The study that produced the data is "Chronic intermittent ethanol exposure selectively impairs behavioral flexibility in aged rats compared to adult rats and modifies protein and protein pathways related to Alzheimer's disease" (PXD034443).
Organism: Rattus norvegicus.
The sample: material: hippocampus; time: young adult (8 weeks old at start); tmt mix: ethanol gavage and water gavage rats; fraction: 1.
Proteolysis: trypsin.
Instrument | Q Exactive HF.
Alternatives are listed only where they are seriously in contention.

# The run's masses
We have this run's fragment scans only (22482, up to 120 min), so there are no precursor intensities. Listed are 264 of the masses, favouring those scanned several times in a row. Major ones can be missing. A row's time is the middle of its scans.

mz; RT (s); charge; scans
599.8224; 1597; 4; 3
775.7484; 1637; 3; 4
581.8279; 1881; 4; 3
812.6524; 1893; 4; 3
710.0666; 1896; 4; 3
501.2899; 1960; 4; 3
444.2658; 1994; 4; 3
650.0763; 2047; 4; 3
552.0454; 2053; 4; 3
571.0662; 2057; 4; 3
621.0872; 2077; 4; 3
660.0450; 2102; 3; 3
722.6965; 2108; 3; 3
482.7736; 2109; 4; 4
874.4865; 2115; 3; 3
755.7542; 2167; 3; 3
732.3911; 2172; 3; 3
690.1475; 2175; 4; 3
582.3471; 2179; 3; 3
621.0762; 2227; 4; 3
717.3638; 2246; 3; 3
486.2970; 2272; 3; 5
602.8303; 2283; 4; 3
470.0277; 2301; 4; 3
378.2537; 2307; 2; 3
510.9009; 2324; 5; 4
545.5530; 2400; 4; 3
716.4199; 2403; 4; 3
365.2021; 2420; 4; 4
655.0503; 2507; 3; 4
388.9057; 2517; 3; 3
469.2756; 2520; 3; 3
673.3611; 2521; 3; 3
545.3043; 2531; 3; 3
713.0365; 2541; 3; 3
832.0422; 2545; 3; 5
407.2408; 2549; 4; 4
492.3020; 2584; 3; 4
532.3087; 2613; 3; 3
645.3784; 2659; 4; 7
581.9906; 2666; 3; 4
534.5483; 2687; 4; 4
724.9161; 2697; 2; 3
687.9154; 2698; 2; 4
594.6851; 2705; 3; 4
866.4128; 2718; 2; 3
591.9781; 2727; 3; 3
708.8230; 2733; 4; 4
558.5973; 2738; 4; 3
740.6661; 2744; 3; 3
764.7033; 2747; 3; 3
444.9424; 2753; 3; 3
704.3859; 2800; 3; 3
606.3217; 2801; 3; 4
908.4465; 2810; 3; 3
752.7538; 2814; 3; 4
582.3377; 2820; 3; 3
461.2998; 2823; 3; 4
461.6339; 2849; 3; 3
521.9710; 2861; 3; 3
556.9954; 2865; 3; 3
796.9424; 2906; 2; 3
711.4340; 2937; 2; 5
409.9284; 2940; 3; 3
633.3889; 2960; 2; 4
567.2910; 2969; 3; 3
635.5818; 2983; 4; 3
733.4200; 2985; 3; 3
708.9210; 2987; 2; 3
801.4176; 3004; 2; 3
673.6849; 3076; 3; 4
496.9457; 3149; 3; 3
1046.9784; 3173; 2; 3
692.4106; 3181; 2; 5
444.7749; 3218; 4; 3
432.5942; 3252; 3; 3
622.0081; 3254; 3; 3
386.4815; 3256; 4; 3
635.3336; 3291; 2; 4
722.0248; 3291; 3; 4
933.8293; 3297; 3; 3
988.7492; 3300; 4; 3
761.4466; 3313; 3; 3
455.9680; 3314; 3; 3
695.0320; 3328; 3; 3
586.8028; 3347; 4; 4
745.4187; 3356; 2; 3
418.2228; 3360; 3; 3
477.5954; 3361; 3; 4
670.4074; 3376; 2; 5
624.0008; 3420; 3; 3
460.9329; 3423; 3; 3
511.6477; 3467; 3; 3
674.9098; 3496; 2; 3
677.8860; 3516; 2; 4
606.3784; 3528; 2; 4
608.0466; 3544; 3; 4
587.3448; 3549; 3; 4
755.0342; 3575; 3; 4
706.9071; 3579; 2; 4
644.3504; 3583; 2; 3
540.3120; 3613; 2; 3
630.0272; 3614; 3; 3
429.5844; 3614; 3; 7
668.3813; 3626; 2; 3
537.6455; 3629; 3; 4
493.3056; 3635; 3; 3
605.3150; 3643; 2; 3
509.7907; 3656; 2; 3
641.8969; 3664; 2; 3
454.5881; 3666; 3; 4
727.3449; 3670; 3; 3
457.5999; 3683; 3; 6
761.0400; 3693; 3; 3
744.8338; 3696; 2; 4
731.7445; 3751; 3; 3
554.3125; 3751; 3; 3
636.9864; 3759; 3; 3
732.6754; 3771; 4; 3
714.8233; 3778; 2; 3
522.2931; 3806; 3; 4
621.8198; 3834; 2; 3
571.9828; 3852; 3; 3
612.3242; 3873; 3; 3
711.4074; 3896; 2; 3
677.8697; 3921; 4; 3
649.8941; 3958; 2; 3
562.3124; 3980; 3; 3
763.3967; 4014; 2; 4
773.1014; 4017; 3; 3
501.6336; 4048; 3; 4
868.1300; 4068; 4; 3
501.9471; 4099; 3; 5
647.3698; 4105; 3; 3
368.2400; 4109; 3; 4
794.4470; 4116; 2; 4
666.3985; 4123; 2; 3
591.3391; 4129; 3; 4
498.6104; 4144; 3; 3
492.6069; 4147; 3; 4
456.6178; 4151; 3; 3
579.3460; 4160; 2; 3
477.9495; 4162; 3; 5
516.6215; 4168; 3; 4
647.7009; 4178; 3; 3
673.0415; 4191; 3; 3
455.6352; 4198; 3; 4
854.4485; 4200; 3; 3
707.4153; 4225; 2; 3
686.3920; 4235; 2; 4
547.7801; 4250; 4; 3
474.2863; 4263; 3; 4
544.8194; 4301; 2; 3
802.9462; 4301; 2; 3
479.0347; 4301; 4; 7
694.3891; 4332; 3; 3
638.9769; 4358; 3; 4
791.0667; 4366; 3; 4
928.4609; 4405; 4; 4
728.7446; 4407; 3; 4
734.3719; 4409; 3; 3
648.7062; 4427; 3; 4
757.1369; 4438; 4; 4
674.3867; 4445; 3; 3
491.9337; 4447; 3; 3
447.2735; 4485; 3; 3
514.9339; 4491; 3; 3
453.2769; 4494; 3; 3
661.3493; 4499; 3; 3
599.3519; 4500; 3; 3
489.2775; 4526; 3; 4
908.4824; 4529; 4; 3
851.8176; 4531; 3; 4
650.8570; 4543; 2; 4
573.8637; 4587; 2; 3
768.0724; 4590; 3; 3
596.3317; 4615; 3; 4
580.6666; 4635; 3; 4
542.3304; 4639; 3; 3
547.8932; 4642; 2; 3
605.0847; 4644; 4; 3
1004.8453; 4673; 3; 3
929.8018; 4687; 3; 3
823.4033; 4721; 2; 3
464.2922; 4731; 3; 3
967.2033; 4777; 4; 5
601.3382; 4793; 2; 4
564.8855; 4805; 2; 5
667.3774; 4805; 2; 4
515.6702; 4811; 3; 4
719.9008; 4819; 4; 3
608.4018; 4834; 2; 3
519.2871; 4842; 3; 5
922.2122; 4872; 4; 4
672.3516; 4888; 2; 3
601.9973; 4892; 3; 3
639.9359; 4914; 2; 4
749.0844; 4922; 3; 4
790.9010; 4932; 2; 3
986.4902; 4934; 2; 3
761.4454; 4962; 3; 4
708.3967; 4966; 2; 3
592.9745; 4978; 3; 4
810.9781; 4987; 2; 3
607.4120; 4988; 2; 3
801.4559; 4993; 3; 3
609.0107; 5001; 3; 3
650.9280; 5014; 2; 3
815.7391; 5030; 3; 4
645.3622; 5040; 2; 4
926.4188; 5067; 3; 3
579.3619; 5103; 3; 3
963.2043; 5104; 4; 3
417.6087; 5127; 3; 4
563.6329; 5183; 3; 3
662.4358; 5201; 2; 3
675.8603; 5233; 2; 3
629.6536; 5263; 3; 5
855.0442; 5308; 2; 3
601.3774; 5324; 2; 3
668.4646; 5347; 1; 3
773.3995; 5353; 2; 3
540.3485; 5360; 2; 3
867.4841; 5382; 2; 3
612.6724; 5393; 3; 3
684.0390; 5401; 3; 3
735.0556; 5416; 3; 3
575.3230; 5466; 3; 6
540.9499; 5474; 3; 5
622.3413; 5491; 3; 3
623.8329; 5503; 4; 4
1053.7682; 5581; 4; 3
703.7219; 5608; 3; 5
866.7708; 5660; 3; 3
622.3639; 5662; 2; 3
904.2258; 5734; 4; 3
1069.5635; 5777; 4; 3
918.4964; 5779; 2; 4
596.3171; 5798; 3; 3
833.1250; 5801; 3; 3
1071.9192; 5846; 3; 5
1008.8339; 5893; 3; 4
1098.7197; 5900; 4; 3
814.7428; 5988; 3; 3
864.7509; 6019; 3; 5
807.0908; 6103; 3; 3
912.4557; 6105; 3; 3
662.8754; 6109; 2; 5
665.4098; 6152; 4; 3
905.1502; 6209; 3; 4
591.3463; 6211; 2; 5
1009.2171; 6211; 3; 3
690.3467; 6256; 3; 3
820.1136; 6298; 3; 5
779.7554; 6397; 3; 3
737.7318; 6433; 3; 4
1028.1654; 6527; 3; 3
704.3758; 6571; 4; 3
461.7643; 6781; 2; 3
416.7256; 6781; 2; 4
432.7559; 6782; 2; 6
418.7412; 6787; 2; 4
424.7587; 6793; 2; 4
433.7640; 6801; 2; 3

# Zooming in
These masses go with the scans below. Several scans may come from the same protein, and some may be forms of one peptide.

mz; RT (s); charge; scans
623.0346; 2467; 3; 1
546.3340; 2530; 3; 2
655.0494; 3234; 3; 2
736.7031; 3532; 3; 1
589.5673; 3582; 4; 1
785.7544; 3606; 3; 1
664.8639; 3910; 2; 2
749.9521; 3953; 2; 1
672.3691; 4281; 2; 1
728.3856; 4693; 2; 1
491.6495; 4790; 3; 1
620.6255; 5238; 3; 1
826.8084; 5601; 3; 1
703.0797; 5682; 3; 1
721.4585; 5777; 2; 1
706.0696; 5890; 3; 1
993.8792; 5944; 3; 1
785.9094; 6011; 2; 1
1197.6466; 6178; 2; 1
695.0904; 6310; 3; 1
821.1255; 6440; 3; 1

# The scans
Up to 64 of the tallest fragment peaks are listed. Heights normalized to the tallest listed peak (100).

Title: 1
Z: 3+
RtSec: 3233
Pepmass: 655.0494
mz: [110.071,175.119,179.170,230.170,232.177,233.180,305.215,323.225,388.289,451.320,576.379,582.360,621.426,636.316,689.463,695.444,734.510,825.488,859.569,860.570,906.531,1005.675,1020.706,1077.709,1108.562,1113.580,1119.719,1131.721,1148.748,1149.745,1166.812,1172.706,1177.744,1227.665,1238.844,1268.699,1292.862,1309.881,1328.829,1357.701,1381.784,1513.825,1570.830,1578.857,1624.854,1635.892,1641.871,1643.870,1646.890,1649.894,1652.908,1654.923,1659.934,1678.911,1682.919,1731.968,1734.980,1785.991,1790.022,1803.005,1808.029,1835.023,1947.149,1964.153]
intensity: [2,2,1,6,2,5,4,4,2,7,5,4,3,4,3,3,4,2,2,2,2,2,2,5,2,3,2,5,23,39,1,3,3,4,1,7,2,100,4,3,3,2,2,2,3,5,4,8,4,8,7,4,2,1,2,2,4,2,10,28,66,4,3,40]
Fragment annotation:
- 451.32: y1
- 582.36: y2
- 695.44: y3
- 636.32: b3
- 1268.70: b6
- 1381.78: b7
- 305.22: whole tag
Possible peptides:
1. [TMTpro]-SEDK[TMTpro]AEIMK[TMTpro] - 0.90
From: RNA binding motif protein 26 (Rbm26, D3ZRC3)

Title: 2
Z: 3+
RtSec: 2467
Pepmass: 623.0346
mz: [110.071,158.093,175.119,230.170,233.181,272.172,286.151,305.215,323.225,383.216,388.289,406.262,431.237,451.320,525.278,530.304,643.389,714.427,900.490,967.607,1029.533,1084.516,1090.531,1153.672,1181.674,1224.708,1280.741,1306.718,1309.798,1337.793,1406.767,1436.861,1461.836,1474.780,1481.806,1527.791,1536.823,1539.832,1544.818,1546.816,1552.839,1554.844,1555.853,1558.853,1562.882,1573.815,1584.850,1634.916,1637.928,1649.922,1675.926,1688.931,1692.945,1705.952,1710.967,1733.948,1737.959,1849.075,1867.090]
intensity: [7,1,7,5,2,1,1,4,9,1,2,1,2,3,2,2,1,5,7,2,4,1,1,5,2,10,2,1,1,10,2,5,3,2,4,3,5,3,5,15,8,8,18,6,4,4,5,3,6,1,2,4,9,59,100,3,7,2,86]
Fragment annotation:
- 175.12: y1
- 431.24: y3
- 530.30: y4
- 643.39: y5
- 714.43: y6
- 900.49: y8
- 1029.53: y9
- 1461.84: y10
- 406.26: b1
- 967.61: b3
- 1153.67: b5
- 1224.71: b6
- 1337.79: b7
- 1436.86: b8
- 158.09: y1-NH3
- 286.15: y2-NH3
- 1309.80: a7
- 1867.09: precursor
- 305.22: whole tag
Possible peptides:
1. [TMTpro]-TK[TMTpro]EGEALVQQR - 0.99
From: Ryanodine receptor 3 (Ryr3, A0ABK0LPH6)

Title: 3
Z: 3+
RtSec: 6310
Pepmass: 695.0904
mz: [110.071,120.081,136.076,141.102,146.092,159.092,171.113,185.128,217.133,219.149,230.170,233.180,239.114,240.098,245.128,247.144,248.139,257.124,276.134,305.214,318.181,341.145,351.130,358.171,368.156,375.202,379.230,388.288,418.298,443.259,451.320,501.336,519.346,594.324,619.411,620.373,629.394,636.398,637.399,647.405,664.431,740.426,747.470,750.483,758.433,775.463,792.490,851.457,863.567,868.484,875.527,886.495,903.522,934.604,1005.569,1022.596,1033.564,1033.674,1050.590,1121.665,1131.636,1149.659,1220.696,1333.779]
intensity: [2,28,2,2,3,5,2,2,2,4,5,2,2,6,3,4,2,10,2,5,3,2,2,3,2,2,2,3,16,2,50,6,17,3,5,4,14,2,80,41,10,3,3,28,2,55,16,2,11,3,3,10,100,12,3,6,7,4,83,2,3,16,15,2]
Fragment annotation:
- 451.32: y1
- 637.40: y2
- 750.48: y3
- 863.57: y4
- 934.60: y5
- 1033.67: y6
- 418.30: b1
- 519.35: b2
- 647.41: b3
- 775.46: b4
- 903.52: b5
- 1050.59: b6
- 1149.66: b7
- 1220.70: b8
- 1333.78: b9
- 620.37: y2-NH3
- 501.34: b2-H2O
- 629.39: b3-H2O
- 758.43: b4-NH3
- 886.50: b5-NH3
- 1033.56: b6-NH3
- 619.41: a3
- 747.47: a4
- 875.53: a5
- 1022.60: a6
- 1121.67: a7
- 171.11: internal VA
- 185.13: internal AL
- 219.15: internal FV-CO
- 247.14: internal FV
- 248.14: internal QF-CO
- 257.12: internal QQ
- 276.13: internal QF
- 318.18: internal FVA
- 358.17: internal TQQ
- 375.20: internal QFV
- 120.08: imm F
- 159.09: imm W
- 305.21: whole tag
Possible peptides:
1. [TMTpro]-LTQQQFVALLWK[TMTpro] - 0.99
From: P-type phospholipid transporter (Abca1, A0A8I5ZLK5)

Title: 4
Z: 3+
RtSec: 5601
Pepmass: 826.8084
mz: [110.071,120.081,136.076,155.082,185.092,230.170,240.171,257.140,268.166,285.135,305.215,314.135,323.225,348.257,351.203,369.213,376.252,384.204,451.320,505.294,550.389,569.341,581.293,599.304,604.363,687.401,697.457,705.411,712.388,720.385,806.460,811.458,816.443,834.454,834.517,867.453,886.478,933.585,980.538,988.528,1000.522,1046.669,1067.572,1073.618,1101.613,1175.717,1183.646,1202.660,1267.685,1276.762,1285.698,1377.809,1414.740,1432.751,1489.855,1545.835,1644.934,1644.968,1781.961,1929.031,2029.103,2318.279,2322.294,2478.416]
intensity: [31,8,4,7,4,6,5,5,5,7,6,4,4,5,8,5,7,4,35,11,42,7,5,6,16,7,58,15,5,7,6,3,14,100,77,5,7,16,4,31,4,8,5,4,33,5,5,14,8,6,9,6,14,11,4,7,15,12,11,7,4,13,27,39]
Fragment annotation:
- 451.32: y1
- 550.39: y2
- 697.46: y3
- 834.52: y4
- 933.59: y5
- 1046.67: y6
- 1175.72: y7
- 1276.76: y8
- 1377.81: y9
- 1644.97: y12
- 376.25: b1
- 505.29: b2
- 604.36: b3
- 705.41: b4
- 834.45: b5
- 988.53: b7
- 1101.61: b8
- 1202.66: b9
- 1432.75: b11
- 1545.84: b12
- 1781.96: b14
- 1929.03: b15
- 687.40: b4-H2O
- 816.44: b5-H2O
- 1285.70: b10-H2O
- 1414.74: b11-H2O
- 348.26: a1
- 806.46: a5
- 1073.62: a8
- 2478.42: precursor
- 155.08: internal PG
- 257.14: internal HF-CO
- 268.17: internal PGI
- 285.14: internal HF
- 369.21: internal PGIT
- 384.20: internal VHF
- 599.30: internal PGITTE
- 110.07: imm H
- 120.08: imm F
- 305.22: whole tag
Possible peptides:
1. [TMTpro]-AEVTEPGITTELVHFVK[TMTpro] - 0.99
From: Ryanodine receptor 3 (Ryr3, A0ABK0LPH6)

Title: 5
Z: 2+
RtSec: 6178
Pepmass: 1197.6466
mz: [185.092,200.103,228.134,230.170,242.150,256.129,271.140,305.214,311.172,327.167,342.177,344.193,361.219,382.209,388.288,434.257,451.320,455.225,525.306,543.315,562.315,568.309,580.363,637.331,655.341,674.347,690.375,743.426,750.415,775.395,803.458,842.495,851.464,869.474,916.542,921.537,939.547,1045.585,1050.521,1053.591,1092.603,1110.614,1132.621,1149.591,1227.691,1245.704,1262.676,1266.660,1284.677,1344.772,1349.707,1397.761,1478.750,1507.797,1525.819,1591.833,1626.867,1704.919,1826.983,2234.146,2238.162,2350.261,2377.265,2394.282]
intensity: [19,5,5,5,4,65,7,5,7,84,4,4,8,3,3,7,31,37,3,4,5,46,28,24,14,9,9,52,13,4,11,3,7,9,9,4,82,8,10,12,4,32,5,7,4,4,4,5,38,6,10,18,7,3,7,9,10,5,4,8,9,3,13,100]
Fragment annotation:
- 361.22: y3
- 674.35: y6
- 775.40: y7
- 1050.52: y9
- 1149.59: y10
- 1262.68: y11
- 1349.71: y12
- 1478.75: y13
- 1591.83: y14
- 1704.92: y15
- 434.26: b1
- 562.32: b2
- 690.38: b3
- 803.46: b4
- 916.54: b5
- 1045.59: b6
- 1132.62: b7
- 1245.70: b8
- 1344.77: b9
- 344.19: y3-NH3
- 1227.69: b8-H2O
- 2394.28: precursor
- 305.21: whole tag
Possible peptides:
1. [TMTpro]-EQQLLESLVFQTPTDVSR - 0.90
From: non-specific serine/threonine protein kinase (Braf, F1M9C3)

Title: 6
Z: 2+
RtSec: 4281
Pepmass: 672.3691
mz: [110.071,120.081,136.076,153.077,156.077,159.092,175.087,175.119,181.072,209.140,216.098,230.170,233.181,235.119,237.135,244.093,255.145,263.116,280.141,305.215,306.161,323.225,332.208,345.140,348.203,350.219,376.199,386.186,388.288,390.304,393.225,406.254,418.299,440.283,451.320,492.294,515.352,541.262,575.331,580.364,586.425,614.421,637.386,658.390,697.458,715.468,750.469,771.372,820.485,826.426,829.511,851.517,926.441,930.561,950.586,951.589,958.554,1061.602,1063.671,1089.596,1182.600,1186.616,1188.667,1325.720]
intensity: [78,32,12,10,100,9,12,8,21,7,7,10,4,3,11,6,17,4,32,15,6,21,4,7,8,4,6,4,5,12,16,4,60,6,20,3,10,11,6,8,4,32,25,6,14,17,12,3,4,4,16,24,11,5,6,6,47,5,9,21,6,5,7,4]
Fragment annotation:
- 156.08: y1
- 255.15: y2
- 386.19: y3
- 926.44: y8
- 418.30: b1
- 515.35: b2
- 614.42: b3
- 715.47: b4
- 829.51: b5
- 958.55: b6
- 1089.60: b7
- 1188.67: b8
- 237.14: y2-H2O
- 697.46: b4-H2O
- 390.30: a1
- 586.43: a3
- 930.56: a6
- 1061.60: a7
- 216.10: internal TN
- 244.09: internal NE
- 345.14: internal TNE
- 541.26: internal PVTNE
- 110.07: imm H
- 305.22: whole tag
Possible peptides:
1. [TMTpro]-LPVTNEMVH - 0.99
From: Dynamin-1-like protein (Dnm1l, O35303)

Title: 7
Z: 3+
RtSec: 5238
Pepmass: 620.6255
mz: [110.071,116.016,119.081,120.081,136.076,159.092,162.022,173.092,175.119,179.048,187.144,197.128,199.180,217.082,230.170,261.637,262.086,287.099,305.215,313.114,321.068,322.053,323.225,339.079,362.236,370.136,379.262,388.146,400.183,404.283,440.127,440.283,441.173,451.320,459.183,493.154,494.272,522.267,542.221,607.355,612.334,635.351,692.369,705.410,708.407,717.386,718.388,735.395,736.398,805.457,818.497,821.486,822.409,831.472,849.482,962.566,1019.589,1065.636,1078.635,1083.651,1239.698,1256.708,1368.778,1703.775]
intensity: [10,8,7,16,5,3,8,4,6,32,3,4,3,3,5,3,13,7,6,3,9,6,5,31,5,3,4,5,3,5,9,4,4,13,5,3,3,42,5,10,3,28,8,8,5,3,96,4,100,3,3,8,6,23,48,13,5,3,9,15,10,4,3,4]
Fragment annotation:
- 179.05: y1
- 339.08: y2
- 440.13: y3
- 362.24: b1
- 522.27: b2
- 635.35: b3
- 736.40: b4
- 849.48: b5
- 962.57: b6
- 1019.59: b7
- 321.07: y2-H2O
- 493.15: y4-H2O
- 718.39: b4-H2O
- 831.47: b5-H2O
- 494.27: a2
- 607.36: a3
- 708.41: a4
- 821.49: a5
- 173.09: internal TA
- 217.08: internal DT
- 262.09: internal TC[Carbamidomethyl]
- 287.10: internal GGGD
- 305.22: whole tag
Possible peptides:
1. [TMTpro]-GC[Carbamidomethyl]ITIIGGGDTATC[Carbamidomethyl]C[Carbamidomethyl] - 0.99
From: Phosphoglycerate kinase 1 (Pgk1, P16617)

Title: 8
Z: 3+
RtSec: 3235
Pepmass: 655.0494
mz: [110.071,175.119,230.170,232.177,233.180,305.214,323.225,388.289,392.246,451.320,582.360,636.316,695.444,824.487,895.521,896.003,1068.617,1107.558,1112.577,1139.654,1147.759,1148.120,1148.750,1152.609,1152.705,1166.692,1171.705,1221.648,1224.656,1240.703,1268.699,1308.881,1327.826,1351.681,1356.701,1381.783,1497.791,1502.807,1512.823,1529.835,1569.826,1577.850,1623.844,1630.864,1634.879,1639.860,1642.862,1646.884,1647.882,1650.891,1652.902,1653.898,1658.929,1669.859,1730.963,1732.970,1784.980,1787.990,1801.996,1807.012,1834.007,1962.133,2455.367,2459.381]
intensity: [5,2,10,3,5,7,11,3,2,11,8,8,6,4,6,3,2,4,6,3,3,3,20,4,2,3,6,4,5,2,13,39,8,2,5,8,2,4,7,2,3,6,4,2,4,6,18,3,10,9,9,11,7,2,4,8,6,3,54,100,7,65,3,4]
The same precursor as scan 1 and at about the same time. The peaks in common include scan 1's b3, b6, b7, y1, y2 and y3.
Fragment annotation:
- 451.32: y1
- 582.36: y2
- 695.44: y3
- 824.49: y4
- 895.52: y5
- 1327.83: y6
- 392.25: b1
- 636.32: b3
- 1068.62: b4
- 1139.65: b5
- 1268.70: b6
- 1381.78: b7
- 1512.82: b8
- 1240.70: a6
- 305.21: whole tag
Possible peptides:
1. [TMTpro]-SEDK[TMTpro]AEIMK[TMTpro] - 0.90
From: RNA binding motif protein 26 (Rbm26, D3ZRC3)

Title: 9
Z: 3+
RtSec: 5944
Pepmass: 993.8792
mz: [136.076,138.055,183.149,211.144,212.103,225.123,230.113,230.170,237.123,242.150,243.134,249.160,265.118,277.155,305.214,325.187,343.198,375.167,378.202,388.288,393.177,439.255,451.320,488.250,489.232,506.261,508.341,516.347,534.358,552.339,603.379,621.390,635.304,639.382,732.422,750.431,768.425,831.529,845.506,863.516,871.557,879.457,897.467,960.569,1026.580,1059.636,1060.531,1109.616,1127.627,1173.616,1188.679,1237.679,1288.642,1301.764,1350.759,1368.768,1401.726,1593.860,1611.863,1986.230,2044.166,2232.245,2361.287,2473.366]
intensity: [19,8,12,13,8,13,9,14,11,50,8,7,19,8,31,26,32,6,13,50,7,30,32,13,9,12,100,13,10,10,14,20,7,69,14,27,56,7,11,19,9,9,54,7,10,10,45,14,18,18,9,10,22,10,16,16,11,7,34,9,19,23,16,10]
Fragment annotation:
- 451.32: y1
- 508.34: y2
- 639.38: y3
- 768.43: y4
- 897.47: y5
- 1060.53: y6
- 1173.62: y7
- 1288.64: y8
- 1401.73: y9
- 1611.86: y11
- 2044.17: y12
- 2232.25: y14
- 2361.29: y15
- 1237.68: y16^2
- 242.15: b2
- 343.20: b3
- 506.26: b4
- 1368.77: b9
- 879.46: y5-H2O
- 1593.86: y11-H2O
- 225.12: b2-NH3
- 325.19: b3-H2O
- 488.25: b4-H2O
- 489.23: b4-NH3
- 1350.76: b9-H2O
- 183.15: internal PI-CO
- 211.14: internal PI
- 212.10: internal QT-H2O
- 230.11: internal QT
- 237.12: internal TY-CO
- 243.13: internal LE
- 249.16: internal YL-CO
- 265.12: internal TY
- 277.16: internal YL
- 375.17: internal QTY-H2O
- 378.20: internal TYL
- 393.18: internal QTY
- 439.26: internal PIID
- 516.35: internal TK[TMTpro]-H2O
- 534.36: internal TK[TMTpro]
- 552.34: internal PIIDL
- 603.38: internal STK[TMTpro]-H2O
- 621.39: internal STK[TMTpro]
- 750.43: internal ESTK[TMTpro]
- 136.08: imm Y
- 305.21: whole tag
Possible peptides:
1. IQTYLESTK[TMTpro]PIIDLYEEMGK[TMTpro] - 0.99
From: UMP-CMP kinase (Cmpk1, Q4KM73)

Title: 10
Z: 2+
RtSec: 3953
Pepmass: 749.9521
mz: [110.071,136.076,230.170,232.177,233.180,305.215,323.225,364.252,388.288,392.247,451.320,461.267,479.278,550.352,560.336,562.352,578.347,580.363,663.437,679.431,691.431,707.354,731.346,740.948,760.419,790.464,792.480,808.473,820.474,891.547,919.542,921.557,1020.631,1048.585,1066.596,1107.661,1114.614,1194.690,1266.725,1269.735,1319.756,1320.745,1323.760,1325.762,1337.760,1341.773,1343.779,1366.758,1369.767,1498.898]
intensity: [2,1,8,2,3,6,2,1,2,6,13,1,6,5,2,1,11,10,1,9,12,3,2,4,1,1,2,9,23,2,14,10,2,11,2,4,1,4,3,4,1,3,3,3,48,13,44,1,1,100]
Fragment annotation:
- 451.32: y1
- 580.36: y2
- 679.43: y3
- 808.47: y4
- 921.56: y5
- 1020.63: y6
- 1107.66: y7
- 392.25: b1
- 479.28: b2
- 578.35: b3
- 691.43: b4
- 820.47: b5
- 919.54: b6
- 1048.59: b7
- 562.35: y2-H2O
- 790.46: y4-H2O
- 461.27: b2-H2O
- 560.34: b3-H2O
- 364.25: a1
- 550.35: a3
- 663.44: a4
- 792.48: a5
- 891.55: a6
- 740.95: precursor-H2O^2
- 1498.90: precursor
- 305.22: whole tag
Possible peptides:
1. [TMTpro]-SSVLEVEK[TMTpro] - 0.99
From: Protein phosphatase 1 regulatory subunit (Ppp1r12b, A6ICC9)

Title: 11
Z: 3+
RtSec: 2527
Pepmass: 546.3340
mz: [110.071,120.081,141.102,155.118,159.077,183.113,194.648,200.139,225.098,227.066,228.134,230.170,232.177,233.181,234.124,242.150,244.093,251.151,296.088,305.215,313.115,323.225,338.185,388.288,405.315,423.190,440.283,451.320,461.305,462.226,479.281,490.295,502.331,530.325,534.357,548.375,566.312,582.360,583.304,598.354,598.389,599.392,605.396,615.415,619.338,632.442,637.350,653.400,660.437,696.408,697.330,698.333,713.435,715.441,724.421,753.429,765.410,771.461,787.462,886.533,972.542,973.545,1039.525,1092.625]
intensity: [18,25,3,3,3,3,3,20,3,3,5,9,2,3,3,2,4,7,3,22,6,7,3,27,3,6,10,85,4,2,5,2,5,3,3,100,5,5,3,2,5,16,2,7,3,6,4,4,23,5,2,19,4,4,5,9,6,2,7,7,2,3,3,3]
Fragment annotation:
- 451.32: y1
- 548.38: y2
- 660.44: b3
- 530.33: b2-NH3
- 771.46: b4-NH3
- 972.54: b6-H2O
- 973.55: b6-NH3
- 405.32: a1
- 632.44: a3
- 305.22: whole tag
Possible peptides:
1. K[TMTpro]NIQDSVPK[TMTpro] - 0.20
2. [TMTpro]-KNIQDSVPK[TMTpro] - 0.10
From: Dynamin-1-like protein (Dnm1l, O35303), if the peptide is right

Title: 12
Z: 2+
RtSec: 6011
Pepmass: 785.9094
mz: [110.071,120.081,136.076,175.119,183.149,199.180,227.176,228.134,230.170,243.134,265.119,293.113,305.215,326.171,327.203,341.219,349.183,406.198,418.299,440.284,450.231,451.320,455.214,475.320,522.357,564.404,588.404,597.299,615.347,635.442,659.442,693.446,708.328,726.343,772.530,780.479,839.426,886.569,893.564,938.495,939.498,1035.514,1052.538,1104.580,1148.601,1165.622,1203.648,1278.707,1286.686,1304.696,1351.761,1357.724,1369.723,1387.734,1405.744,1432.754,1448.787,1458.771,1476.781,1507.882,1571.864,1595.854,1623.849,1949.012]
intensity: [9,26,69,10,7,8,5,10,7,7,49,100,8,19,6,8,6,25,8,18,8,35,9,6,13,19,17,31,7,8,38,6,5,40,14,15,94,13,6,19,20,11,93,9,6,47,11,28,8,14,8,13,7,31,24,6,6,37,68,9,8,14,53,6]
Fragment annotation:
- 175.12: y1
- 349.18: y3
- 450.23: y4
- 597.30: y5
- 726.34: y6
- 839.43: y7
- 938.50: y8
- 1052.54: y9
- 1165.62: y10
- 1278.71: y11
- 293.11: b2
- 406.20: b3
- 708.33: y6-H2O
- 1035.51: y9-NH3
- 1148.60: y10-NH3
- 265.12: a2
- 199.18: internal LL-CO
- 227.18: internal LL
- 228.13: internal LN
- 243.13: internal EL
- 327.20: internal LNV
- 341.22: internal LLN
- 440.28: internal LLNV
- 120.08: imm F
- 136.08: imm Y
- 939.50: y8 13C
Possible peptides:
1. YELLNVLEFTSSR - 0.99
From: Phospholipid-transporting ATPase (Atp8a1, A6JDA0)

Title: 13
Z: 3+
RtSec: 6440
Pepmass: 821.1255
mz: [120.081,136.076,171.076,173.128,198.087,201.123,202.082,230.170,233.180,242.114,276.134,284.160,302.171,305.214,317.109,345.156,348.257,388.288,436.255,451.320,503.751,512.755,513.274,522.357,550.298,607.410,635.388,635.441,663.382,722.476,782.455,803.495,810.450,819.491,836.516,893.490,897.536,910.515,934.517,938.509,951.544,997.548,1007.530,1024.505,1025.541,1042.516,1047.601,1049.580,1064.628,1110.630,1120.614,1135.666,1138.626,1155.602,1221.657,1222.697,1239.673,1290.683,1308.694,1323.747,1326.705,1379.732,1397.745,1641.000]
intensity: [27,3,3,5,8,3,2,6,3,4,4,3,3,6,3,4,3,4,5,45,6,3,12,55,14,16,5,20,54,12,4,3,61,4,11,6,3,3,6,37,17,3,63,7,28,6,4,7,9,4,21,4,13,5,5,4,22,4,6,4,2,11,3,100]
Fragment annotation:
- 451.32: y1
- 522.36: y2
- 635.44: y3
- 722.48: y4
- 836.52: y5
- 951.54: y6
- 1064.63: y7
- 1135.67: y8
- 1222.70: y9
- 1323.75: y10
- 436.26: b1
- 550.30: b2
- 663.38: b3
- 810.45: b4
- 938.51: b5
- 1025.54: b6
- 1138.63: b7
- 1239.67: b8
- 1326.71: b9
- 1397.75: b10
- 819.49: y5-NH3
- 934.52: y6-NH3
- 1047.60: y7-NH3
- 1007.53: b6-H2O
- 1120.61: b7-H2O
- 1221.66: b8-H2O
- 1308.69: b9-H2O
- 1379.73: b10-H2O
- 635.39: a3
- 782.46: a4
- 910.52: a5
- 997.55: a6
- 1110.63: a7
- 173.13: internal SI-CO
- 201.12: internal SI
- 202.08: internal NS
- 276.13: internal FQ
- 284.16: internal SIT-H2O
- 302.17: internal SIT
- 317.11: internal DNS
- 120.08: imm F
- 305.21: whole tag
Possible peptides:
1. [TMTpro]-MNLFQSITSALDNSLAK[TMTpro] - 0.99
From: 2-oxoisovalerate dehydrogenase subunit beta, mitochondrial (Bckdhb, P35738)

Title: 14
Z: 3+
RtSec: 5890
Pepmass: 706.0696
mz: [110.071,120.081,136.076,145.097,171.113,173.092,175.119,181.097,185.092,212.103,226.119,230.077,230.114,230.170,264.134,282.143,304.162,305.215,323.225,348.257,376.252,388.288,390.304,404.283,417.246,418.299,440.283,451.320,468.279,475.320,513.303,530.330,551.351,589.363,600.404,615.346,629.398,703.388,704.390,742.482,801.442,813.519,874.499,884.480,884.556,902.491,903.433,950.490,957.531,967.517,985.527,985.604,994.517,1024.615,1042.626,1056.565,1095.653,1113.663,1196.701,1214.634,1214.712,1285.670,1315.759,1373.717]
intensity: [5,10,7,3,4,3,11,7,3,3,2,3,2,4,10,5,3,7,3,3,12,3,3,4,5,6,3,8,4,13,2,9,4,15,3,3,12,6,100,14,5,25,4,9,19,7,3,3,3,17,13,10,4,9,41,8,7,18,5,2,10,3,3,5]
Fragment annotation:
- 175.12: y1
- 304.16: y2
- 417.25: y3
- 530.33: y4
- 629.40: y5
- 742.48: y6
- 813.52: y7
- 884.56: y8
- 985.60: y9
- 1042.63: y10
- 1113.66: y11
- 1214.71: y12
- 1315.76: y13
- 376.25: b1
- 475.32: b2
- 589.36: b3
- 704.39: b4
- 801.44: b5
- 902.49: b6
- 513.30: y4-NH3
- 1024.62: y10-H2O
- 1095.65: y11-H2O
- 1196.70: y12-H2O
- 884.48: b6-H2O
- 985.53: b7-H2O
- 1056.57: b8-H2O
- 1214.63: b10-H2O
- 1285.67: b11-H2O
- 348.26: a1
- 874.50: a6
- 145.10: internal TA-CO
- 173.09: internal TA
- 212.10: internal TAG-H2O
- 230.08: internal ND
- 230.11: internal TAG
- 305.22: whole tag
Possible peptides:
1. [TMTpro]-AVNDPTTAGTAALVLLER - 0.99
From: Ribokinase (Rbks, A6HA35)

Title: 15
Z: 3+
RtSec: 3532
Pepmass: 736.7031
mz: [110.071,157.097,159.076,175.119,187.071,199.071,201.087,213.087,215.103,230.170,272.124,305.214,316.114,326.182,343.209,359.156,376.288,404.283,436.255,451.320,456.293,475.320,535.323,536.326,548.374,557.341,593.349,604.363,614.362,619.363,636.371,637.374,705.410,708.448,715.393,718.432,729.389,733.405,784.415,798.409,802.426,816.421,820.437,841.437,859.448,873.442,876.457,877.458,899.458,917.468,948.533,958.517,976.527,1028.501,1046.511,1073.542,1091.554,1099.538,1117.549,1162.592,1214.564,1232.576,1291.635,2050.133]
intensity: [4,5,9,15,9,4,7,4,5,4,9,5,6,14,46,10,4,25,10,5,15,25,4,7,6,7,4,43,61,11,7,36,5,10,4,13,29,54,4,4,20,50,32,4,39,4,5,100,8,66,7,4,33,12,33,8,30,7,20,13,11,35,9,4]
Fragment annotation:
- 175.12: y1
- 343.21: y3
- 456.29: y4
- 557.34: y5
- 614.36: y6
- 729.39: y7
- 816.42: y8
- 917.47: y9
- 1046.51: y10
- 1117.55: y11
- 1232.58: y12
- 404.28: b1
- 475.32: b2
- 604.36: b3
- 733.41: b4
- 820.44: b5
- 877.46: b6
- 976.53: b7
- 1091.55: b8
- 1162.59: b9
- 1291.64: b10
- 326.18: y3-NH3
- 798.41: y8-H2O
- 899.46: y9-H2O
- 1028.50: y10-H2O
- 1099.54: y11-H2O
- 1214.56: y12-H2O
- 715.39: b4-H2O
- 802.43: b5-H2O
- 859.45: b6-H2O
- 958.52: b7-H2O
- 1073.54: b8-H2O
- 376.29: a1
- 705.41: a4
- 948.53: a7
- 157.10: internal GV
- 159.08: internal GT
- 187.07: internal DA
- 201.09: internal AE
- 215.10: internal VD
- 272.12: internal GVD
- 316.11: internal DAE
- 359.16: internal SGVD
- 305.21: whole tag
Possible peptides:
1. [TMTpro]-VAEESGVDAETSDGTLPAR - 0.99
From: P-type phospholipid transporter (Abca1, A0A8I5ZLK5)

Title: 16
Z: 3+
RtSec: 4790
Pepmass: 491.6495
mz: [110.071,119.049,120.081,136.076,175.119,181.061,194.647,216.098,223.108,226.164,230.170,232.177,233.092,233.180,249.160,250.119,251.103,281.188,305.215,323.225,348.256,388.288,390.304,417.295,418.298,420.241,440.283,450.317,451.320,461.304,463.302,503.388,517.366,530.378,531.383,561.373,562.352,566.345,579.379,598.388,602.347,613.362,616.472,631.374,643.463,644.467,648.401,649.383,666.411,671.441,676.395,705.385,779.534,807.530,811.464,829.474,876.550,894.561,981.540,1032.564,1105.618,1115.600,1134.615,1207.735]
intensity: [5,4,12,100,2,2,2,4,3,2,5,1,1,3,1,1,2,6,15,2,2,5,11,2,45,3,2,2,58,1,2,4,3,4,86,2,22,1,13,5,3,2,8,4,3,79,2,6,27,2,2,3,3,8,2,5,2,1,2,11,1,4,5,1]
Fragment annotation:
- 451.32: y1
- 226.16: y1^2
- 579.38: y2
- 666.41: y3
- 829.47: y4
- 418.30: b1
- 531.38: b2
- 644.47: b3
- 807.53: b4
- 894.56: b5
- 562.35: y2-NH3
- 648.40: y3-H2O
- 649.38: y3-NH3
- 811.46: y4-H2O
- 876.55: b5-H2O
- 390.30: a1
- 503.39: a2
- 616.47: a3
- 779.53: a4
- 216.10: internal SQ
- 223.11: internal YS-CO
- 233.09: internal YS-H2O
- 251.10: internal YS
- 136.08: imm Y
- 305.22: whole tag
Possible peptides:
1. [TMTpro]-ILLYSQK[TMTpro] - 0.99
From: P-type phospholipid transporter (Abca1, A0A8I5ZLK5)

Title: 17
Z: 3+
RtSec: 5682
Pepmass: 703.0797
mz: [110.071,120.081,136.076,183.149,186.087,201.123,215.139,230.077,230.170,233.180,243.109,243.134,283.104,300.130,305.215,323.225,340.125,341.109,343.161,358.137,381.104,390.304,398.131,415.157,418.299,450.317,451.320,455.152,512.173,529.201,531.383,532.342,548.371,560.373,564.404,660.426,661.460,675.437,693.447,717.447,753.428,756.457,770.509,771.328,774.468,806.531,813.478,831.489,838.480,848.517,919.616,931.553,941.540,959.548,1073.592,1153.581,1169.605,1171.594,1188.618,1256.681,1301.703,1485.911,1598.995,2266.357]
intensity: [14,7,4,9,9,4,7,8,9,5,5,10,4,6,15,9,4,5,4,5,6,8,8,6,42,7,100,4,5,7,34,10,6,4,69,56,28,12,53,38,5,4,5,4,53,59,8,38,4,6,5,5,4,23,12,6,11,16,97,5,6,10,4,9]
Fragment annotation:
- 451.32: y1
- 564.40: y2
- 693.45: y3
- 806.53: y4
- 919.62: y5
- 418.30: b1
- 531.38: b2
- 660.43: b3
- 717.45: b4
- 774.47: b5
- 831.49: b6
- 959.55: b7
- 1073.59: b8
- 1188.62: b9
- 1301.70: b10
- 675.44: y3-H2O
- 756.46: b5-H2O
- 813.48: b6-H2O
- 941.54: b7-H2O
- 1171.59: b9-NH3
- 390.30: a1
- 931.55: a7
- 186.09: internal GQ
- 215.14: internal LE-CO
- 230.08: internal ND
- 243.11: internal QN
- 243.13: internal LE
- 300.13: internal GQN
- 343.16: internal NDI
- 358.14: internal QND
- 415.16: internal GQND
- 305.22: whole tag
Possible peptides:
1. [TMTpro]-ILEGGGQNDILEIK[TMTpro] - 0.99
From: P-type phospholipid transporter (Abca1, A0A8I5ZLK5)

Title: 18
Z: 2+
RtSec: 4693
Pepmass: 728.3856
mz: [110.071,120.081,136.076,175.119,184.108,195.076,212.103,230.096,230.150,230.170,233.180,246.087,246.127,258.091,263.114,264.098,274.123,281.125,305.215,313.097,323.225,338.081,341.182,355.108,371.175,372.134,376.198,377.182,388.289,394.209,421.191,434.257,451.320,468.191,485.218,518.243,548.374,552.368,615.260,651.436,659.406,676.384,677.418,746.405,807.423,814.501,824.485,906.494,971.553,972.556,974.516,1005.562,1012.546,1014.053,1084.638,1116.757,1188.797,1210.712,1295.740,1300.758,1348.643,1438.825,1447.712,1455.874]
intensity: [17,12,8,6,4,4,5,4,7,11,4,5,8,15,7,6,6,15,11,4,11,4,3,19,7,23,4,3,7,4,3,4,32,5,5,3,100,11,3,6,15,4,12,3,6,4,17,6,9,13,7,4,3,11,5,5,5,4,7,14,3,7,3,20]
Fragment annotation:
- 451.32: y1
- 548.37: y2
- 677.42: y3
- 824.49: y4
- 971.55: y5
- 1084.64: y6
- 212.10: b2
- 372.13: b3
- 485.22: b4
- 659.41: y3-H2O
- 195.08: b2-NH3
- 355.11: b3-NH3
- 468.19: b4-NH3
- 615.26: b5-NH3
- 184.11: a2
- 230.10: internal PC[Carbamidomethyl]-CO
- 246.13: internal C[Carbamidomethyl]I-CO
- 258.09: internal PC[Carbamidomethyl]
- 274.12: internal C[Carbamidomethyl]I
- 371.18: internal PC[Carbamidomethyl]I
- 421.19: internal C[Carbamidomethyl]IF
- 518.24: internal PC[Carbamidomethyl]IF
- 120.08: imm F
- 305.22: whole tag
Possible peptides:
1. NPC[Carbamidomethyl]IFFEPK[TMTpro] - 0.99
From: 2-oxoisovalerate dehydrogenase subunit beta, mitochondrial (Bckdhb, P35738)

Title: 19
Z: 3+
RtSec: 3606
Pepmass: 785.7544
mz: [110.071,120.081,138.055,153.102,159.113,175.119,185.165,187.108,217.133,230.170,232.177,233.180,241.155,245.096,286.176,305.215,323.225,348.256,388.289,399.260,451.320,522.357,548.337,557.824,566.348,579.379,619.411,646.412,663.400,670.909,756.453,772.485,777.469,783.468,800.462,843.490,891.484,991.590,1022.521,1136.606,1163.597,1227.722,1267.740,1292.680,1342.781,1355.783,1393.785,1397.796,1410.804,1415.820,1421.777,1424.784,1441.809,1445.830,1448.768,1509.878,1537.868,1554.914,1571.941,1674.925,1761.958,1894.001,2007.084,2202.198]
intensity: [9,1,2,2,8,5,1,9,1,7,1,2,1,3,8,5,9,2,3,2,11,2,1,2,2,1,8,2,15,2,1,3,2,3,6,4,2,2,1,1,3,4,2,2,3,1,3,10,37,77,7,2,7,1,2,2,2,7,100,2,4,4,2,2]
Fragment annotation:
- 451.32: y1
- 566.35: y2
- 663.40: y3
- 187.11: b2
- 286.18: b3
- 399.26: b4
- 1292.68: b12
- 1448.77: b14
- 548.34: y2-H2O
- 843.49: y5-CH4SO
- 1424.78: y11-CH4SO
- 1537.87: y12-CH4SO
- 1674.93: y13-CH4SO
- 1761.96: y14-CH4SO
- 159.11: a2
- 110.07: imm H
- 305.22: whole tag
Possible peptides:
1. SVVLMSHLGRPDGVPM[Oxidation]PDK[TMTpro] - 0.80
2. SVVLM[Oxidation]SHLGRPDGVPMPDK[TMTpro] - 0.05
From: Phosphoglycerate kinase 1 (Pgk1, P16617)

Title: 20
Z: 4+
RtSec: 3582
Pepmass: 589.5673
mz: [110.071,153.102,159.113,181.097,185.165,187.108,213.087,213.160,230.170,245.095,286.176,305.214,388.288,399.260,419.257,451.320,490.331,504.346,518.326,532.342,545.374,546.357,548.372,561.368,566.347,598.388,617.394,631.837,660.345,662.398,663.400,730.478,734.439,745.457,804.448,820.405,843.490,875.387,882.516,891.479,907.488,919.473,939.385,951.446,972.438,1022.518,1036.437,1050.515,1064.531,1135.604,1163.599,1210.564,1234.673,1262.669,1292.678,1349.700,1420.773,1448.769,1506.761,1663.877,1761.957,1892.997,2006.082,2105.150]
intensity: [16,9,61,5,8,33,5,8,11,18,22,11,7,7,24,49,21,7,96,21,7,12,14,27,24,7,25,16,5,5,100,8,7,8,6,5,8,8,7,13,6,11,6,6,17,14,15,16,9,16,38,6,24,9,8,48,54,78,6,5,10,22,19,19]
Fragment annotation:
- 451.32: y1
- 566.35: y2
- 663.40: y3
- 907.49: y5
- 187.11: b2
- 286.18: b3
- 399.26: b4
- 1292.68: b12
- 1349.70: b13
- 1448.77: b14
- 843.49: y5-CH4SO
- 1761.96: y14-CH4SO
- 1893.00: y15-CH4SO
- 2006.08: y16-CH4SO
- 2105.15: y17-CH4SO
- 159.11: a2
- 1420.77: a14
- 110.07: imm H
- 305.21: whole tag
Possible peptides:
1. SVVLMSHLGRPDGVPM[Oxidation]PDK[TMTpro] - 0.90
2. SVVLMSHLGRPDGVP[Oxidation]MPDK[TMTpro] - 0.05
From: Phosphoglycerate kinase 1 (Pgk1, P16617)

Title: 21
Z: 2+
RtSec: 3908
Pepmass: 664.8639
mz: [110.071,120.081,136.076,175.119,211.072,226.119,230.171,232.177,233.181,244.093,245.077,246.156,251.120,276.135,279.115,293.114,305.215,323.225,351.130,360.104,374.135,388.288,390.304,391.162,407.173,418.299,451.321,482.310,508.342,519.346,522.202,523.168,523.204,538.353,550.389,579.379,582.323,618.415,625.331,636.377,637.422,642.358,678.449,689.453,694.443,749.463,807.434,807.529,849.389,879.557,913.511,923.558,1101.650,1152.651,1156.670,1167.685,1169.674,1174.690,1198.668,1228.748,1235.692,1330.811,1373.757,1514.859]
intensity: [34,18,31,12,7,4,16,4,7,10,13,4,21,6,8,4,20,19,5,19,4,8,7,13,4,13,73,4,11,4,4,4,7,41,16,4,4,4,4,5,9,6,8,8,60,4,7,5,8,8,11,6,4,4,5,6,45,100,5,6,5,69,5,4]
Fragment annotation:
- 451.32: y1
- 538.35: y2
- 637.42: y3
- 694.44: y4
- 807.53: y5
- 279.12: b2
- 407.17: b3
- 522.20: b4
- 251.12: a2
- 391.16: internal FQD
- 120.08: imm F
- 305.22: whole tag
Possible peptides:
1. MFQDIGVSK[TMTpro] - 0.99
From: Cullin-1 (Cul1, A0A8I5Y0H0)

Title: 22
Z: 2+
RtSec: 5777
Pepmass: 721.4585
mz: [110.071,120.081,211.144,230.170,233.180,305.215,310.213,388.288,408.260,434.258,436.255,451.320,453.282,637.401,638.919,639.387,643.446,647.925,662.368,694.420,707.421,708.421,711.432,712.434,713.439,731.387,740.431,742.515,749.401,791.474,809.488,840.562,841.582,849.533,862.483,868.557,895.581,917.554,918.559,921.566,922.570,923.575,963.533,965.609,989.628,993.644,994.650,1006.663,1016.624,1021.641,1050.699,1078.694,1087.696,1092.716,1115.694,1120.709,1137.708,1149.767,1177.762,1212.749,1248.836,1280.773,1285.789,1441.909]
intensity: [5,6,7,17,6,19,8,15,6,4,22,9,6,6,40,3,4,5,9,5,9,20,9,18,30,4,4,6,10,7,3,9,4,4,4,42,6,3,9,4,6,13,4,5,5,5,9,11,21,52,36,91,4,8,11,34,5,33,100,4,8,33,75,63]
Fragment annotation:
- 1006.66: y6
- 436.26: b1
- 868.56: b2
- 965.61: b3
- 1078.69: b4
- 1177.76: b5
- 638.92: b6^2
- 989.63: y6-NH3
- 408.26: a1
- 840.56: a2
- 1050.70: a4
- 1149.77: a5
- 1441.91: precursor
- 310.21: internal PLV
- 643.45: internal K[TMTpro]PL
- 742.52: internal K[TMTpro]PLV
- 120.08: imm F
- 305.22: whole tag
Possible peptides:
1. [TMTpro]-MK[TMTpro]PLVVF - 0.95
From: UMP-CMP kinase (Cmpk1, Q4KM73)

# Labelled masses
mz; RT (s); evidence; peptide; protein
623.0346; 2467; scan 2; [TMTpro]-TK[TMTpro]EGEALVQQR; Ryr3
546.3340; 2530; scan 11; K[TMTpro]NIQDSVPK[TMTpro] (only a guess); Dnm1l, if the peptide is right
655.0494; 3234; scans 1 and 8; [TMTpro]-SEDK[TMTpro]AEIMK[TMTpro]; Rbm26
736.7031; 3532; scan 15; [TMTpro]-VAEESGVDAETSDGTLPAR; Abca1
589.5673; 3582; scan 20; SVVLMSHLGRPDGVPM[Oxidation]PDK[TMTpro] (site uncertain); Pgk1
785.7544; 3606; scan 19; SVVLMSHLGRPDGVPM[Oxidation]PDK[TMTpro] (site uncertain); Pgk1
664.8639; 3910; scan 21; MFQDIGVSK[TMTpro]; Cul1
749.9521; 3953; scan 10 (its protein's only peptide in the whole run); [TMTpro]-SSVLEVEK[TMTpro]; Ppp1r12b (rests on one peptide)
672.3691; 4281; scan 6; [TMTpro]-LPVTNEMVH; Dnm1l
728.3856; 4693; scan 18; NPC[Carbamidomethyl]IFFEPK[TMTpro]; Bckdhb
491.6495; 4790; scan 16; [TMTpro]-ILLYSQK[TMTpro]; Abca1
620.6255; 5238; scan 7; [TMTpro]-GC[Carbamidomethyl]ITIIGGGDTATC[Carbamidomethyl]C[Carbamidomethyl]; Pgk1
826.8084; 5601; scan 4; [TMTpro]-AEVTEPGITTELVHFVK[TMTpro]; Ryr3
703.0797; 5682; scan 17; [TMTpro]-ILEGGGQNDILEIK[TMTpro]; Abca1
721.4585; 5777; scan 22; [TMTpro]-MK[TMTpro]PLVVF; Cmpk1
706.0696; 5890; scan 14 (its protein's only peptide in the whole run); [TMTpro]-AVNDPTTAGTAALVLLER; Rbks (rests on one peptide)
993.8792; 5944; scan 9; IQTYLESTK[TMTpro]PIIDLYEEMGK[TMTpro]; Cmpk1
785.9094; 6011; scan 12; YELLNVLEFTSSR; Atp8a1
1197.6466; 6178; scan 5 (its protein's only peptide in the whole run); [TMTpro]-EQQLLESLVFQTPTDVSR; Braf (rests on one peptide)
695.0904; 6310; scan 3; [TMTpro]-LTQQQFVALLWK[TMTpro]; Abca1
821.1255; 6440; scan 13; [TMTpro]-MNLFQSITSALDNSLAK[TMTpro]; Bckdhb

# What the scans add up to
- Scans 2 and 4: 2 peptides of Ryanodine receptor 3 (Ryr3, A0ABK0LPH6). These scans cover residues 2695-2705 and 4258-4274 of its 4875 residues.
- Scans 3, 15, 16 and 17: 4 peptides of P-type phospholipid transporter (Abca1, A0A8I5ZLK5). These scans cover residues 112-118, 1253-1271, 1326-1337 and 1904-1917 of its 2263 residues.
- Scans 7, 19 and 20: 2 peptides of Phosphoglycerate kinase 1 (Pgk1, P16617). These scans cover residues 57-75 and 366-380 of its 417 residues.
- Scans 9 and 22: 2 peptides of UMP-CMP kinase (Cmpk1, Q4KM73). These scans cover residues 1-7 and 152-171 of its 196 residues.
- Scans 13 and 18: 2 peptides of 2-oxoisovalerate dehydrogenase subunit beta, mitochondrial (Bckdhb, P35738). These scans cover residues 69-85 and 231-239 of its 390 residues.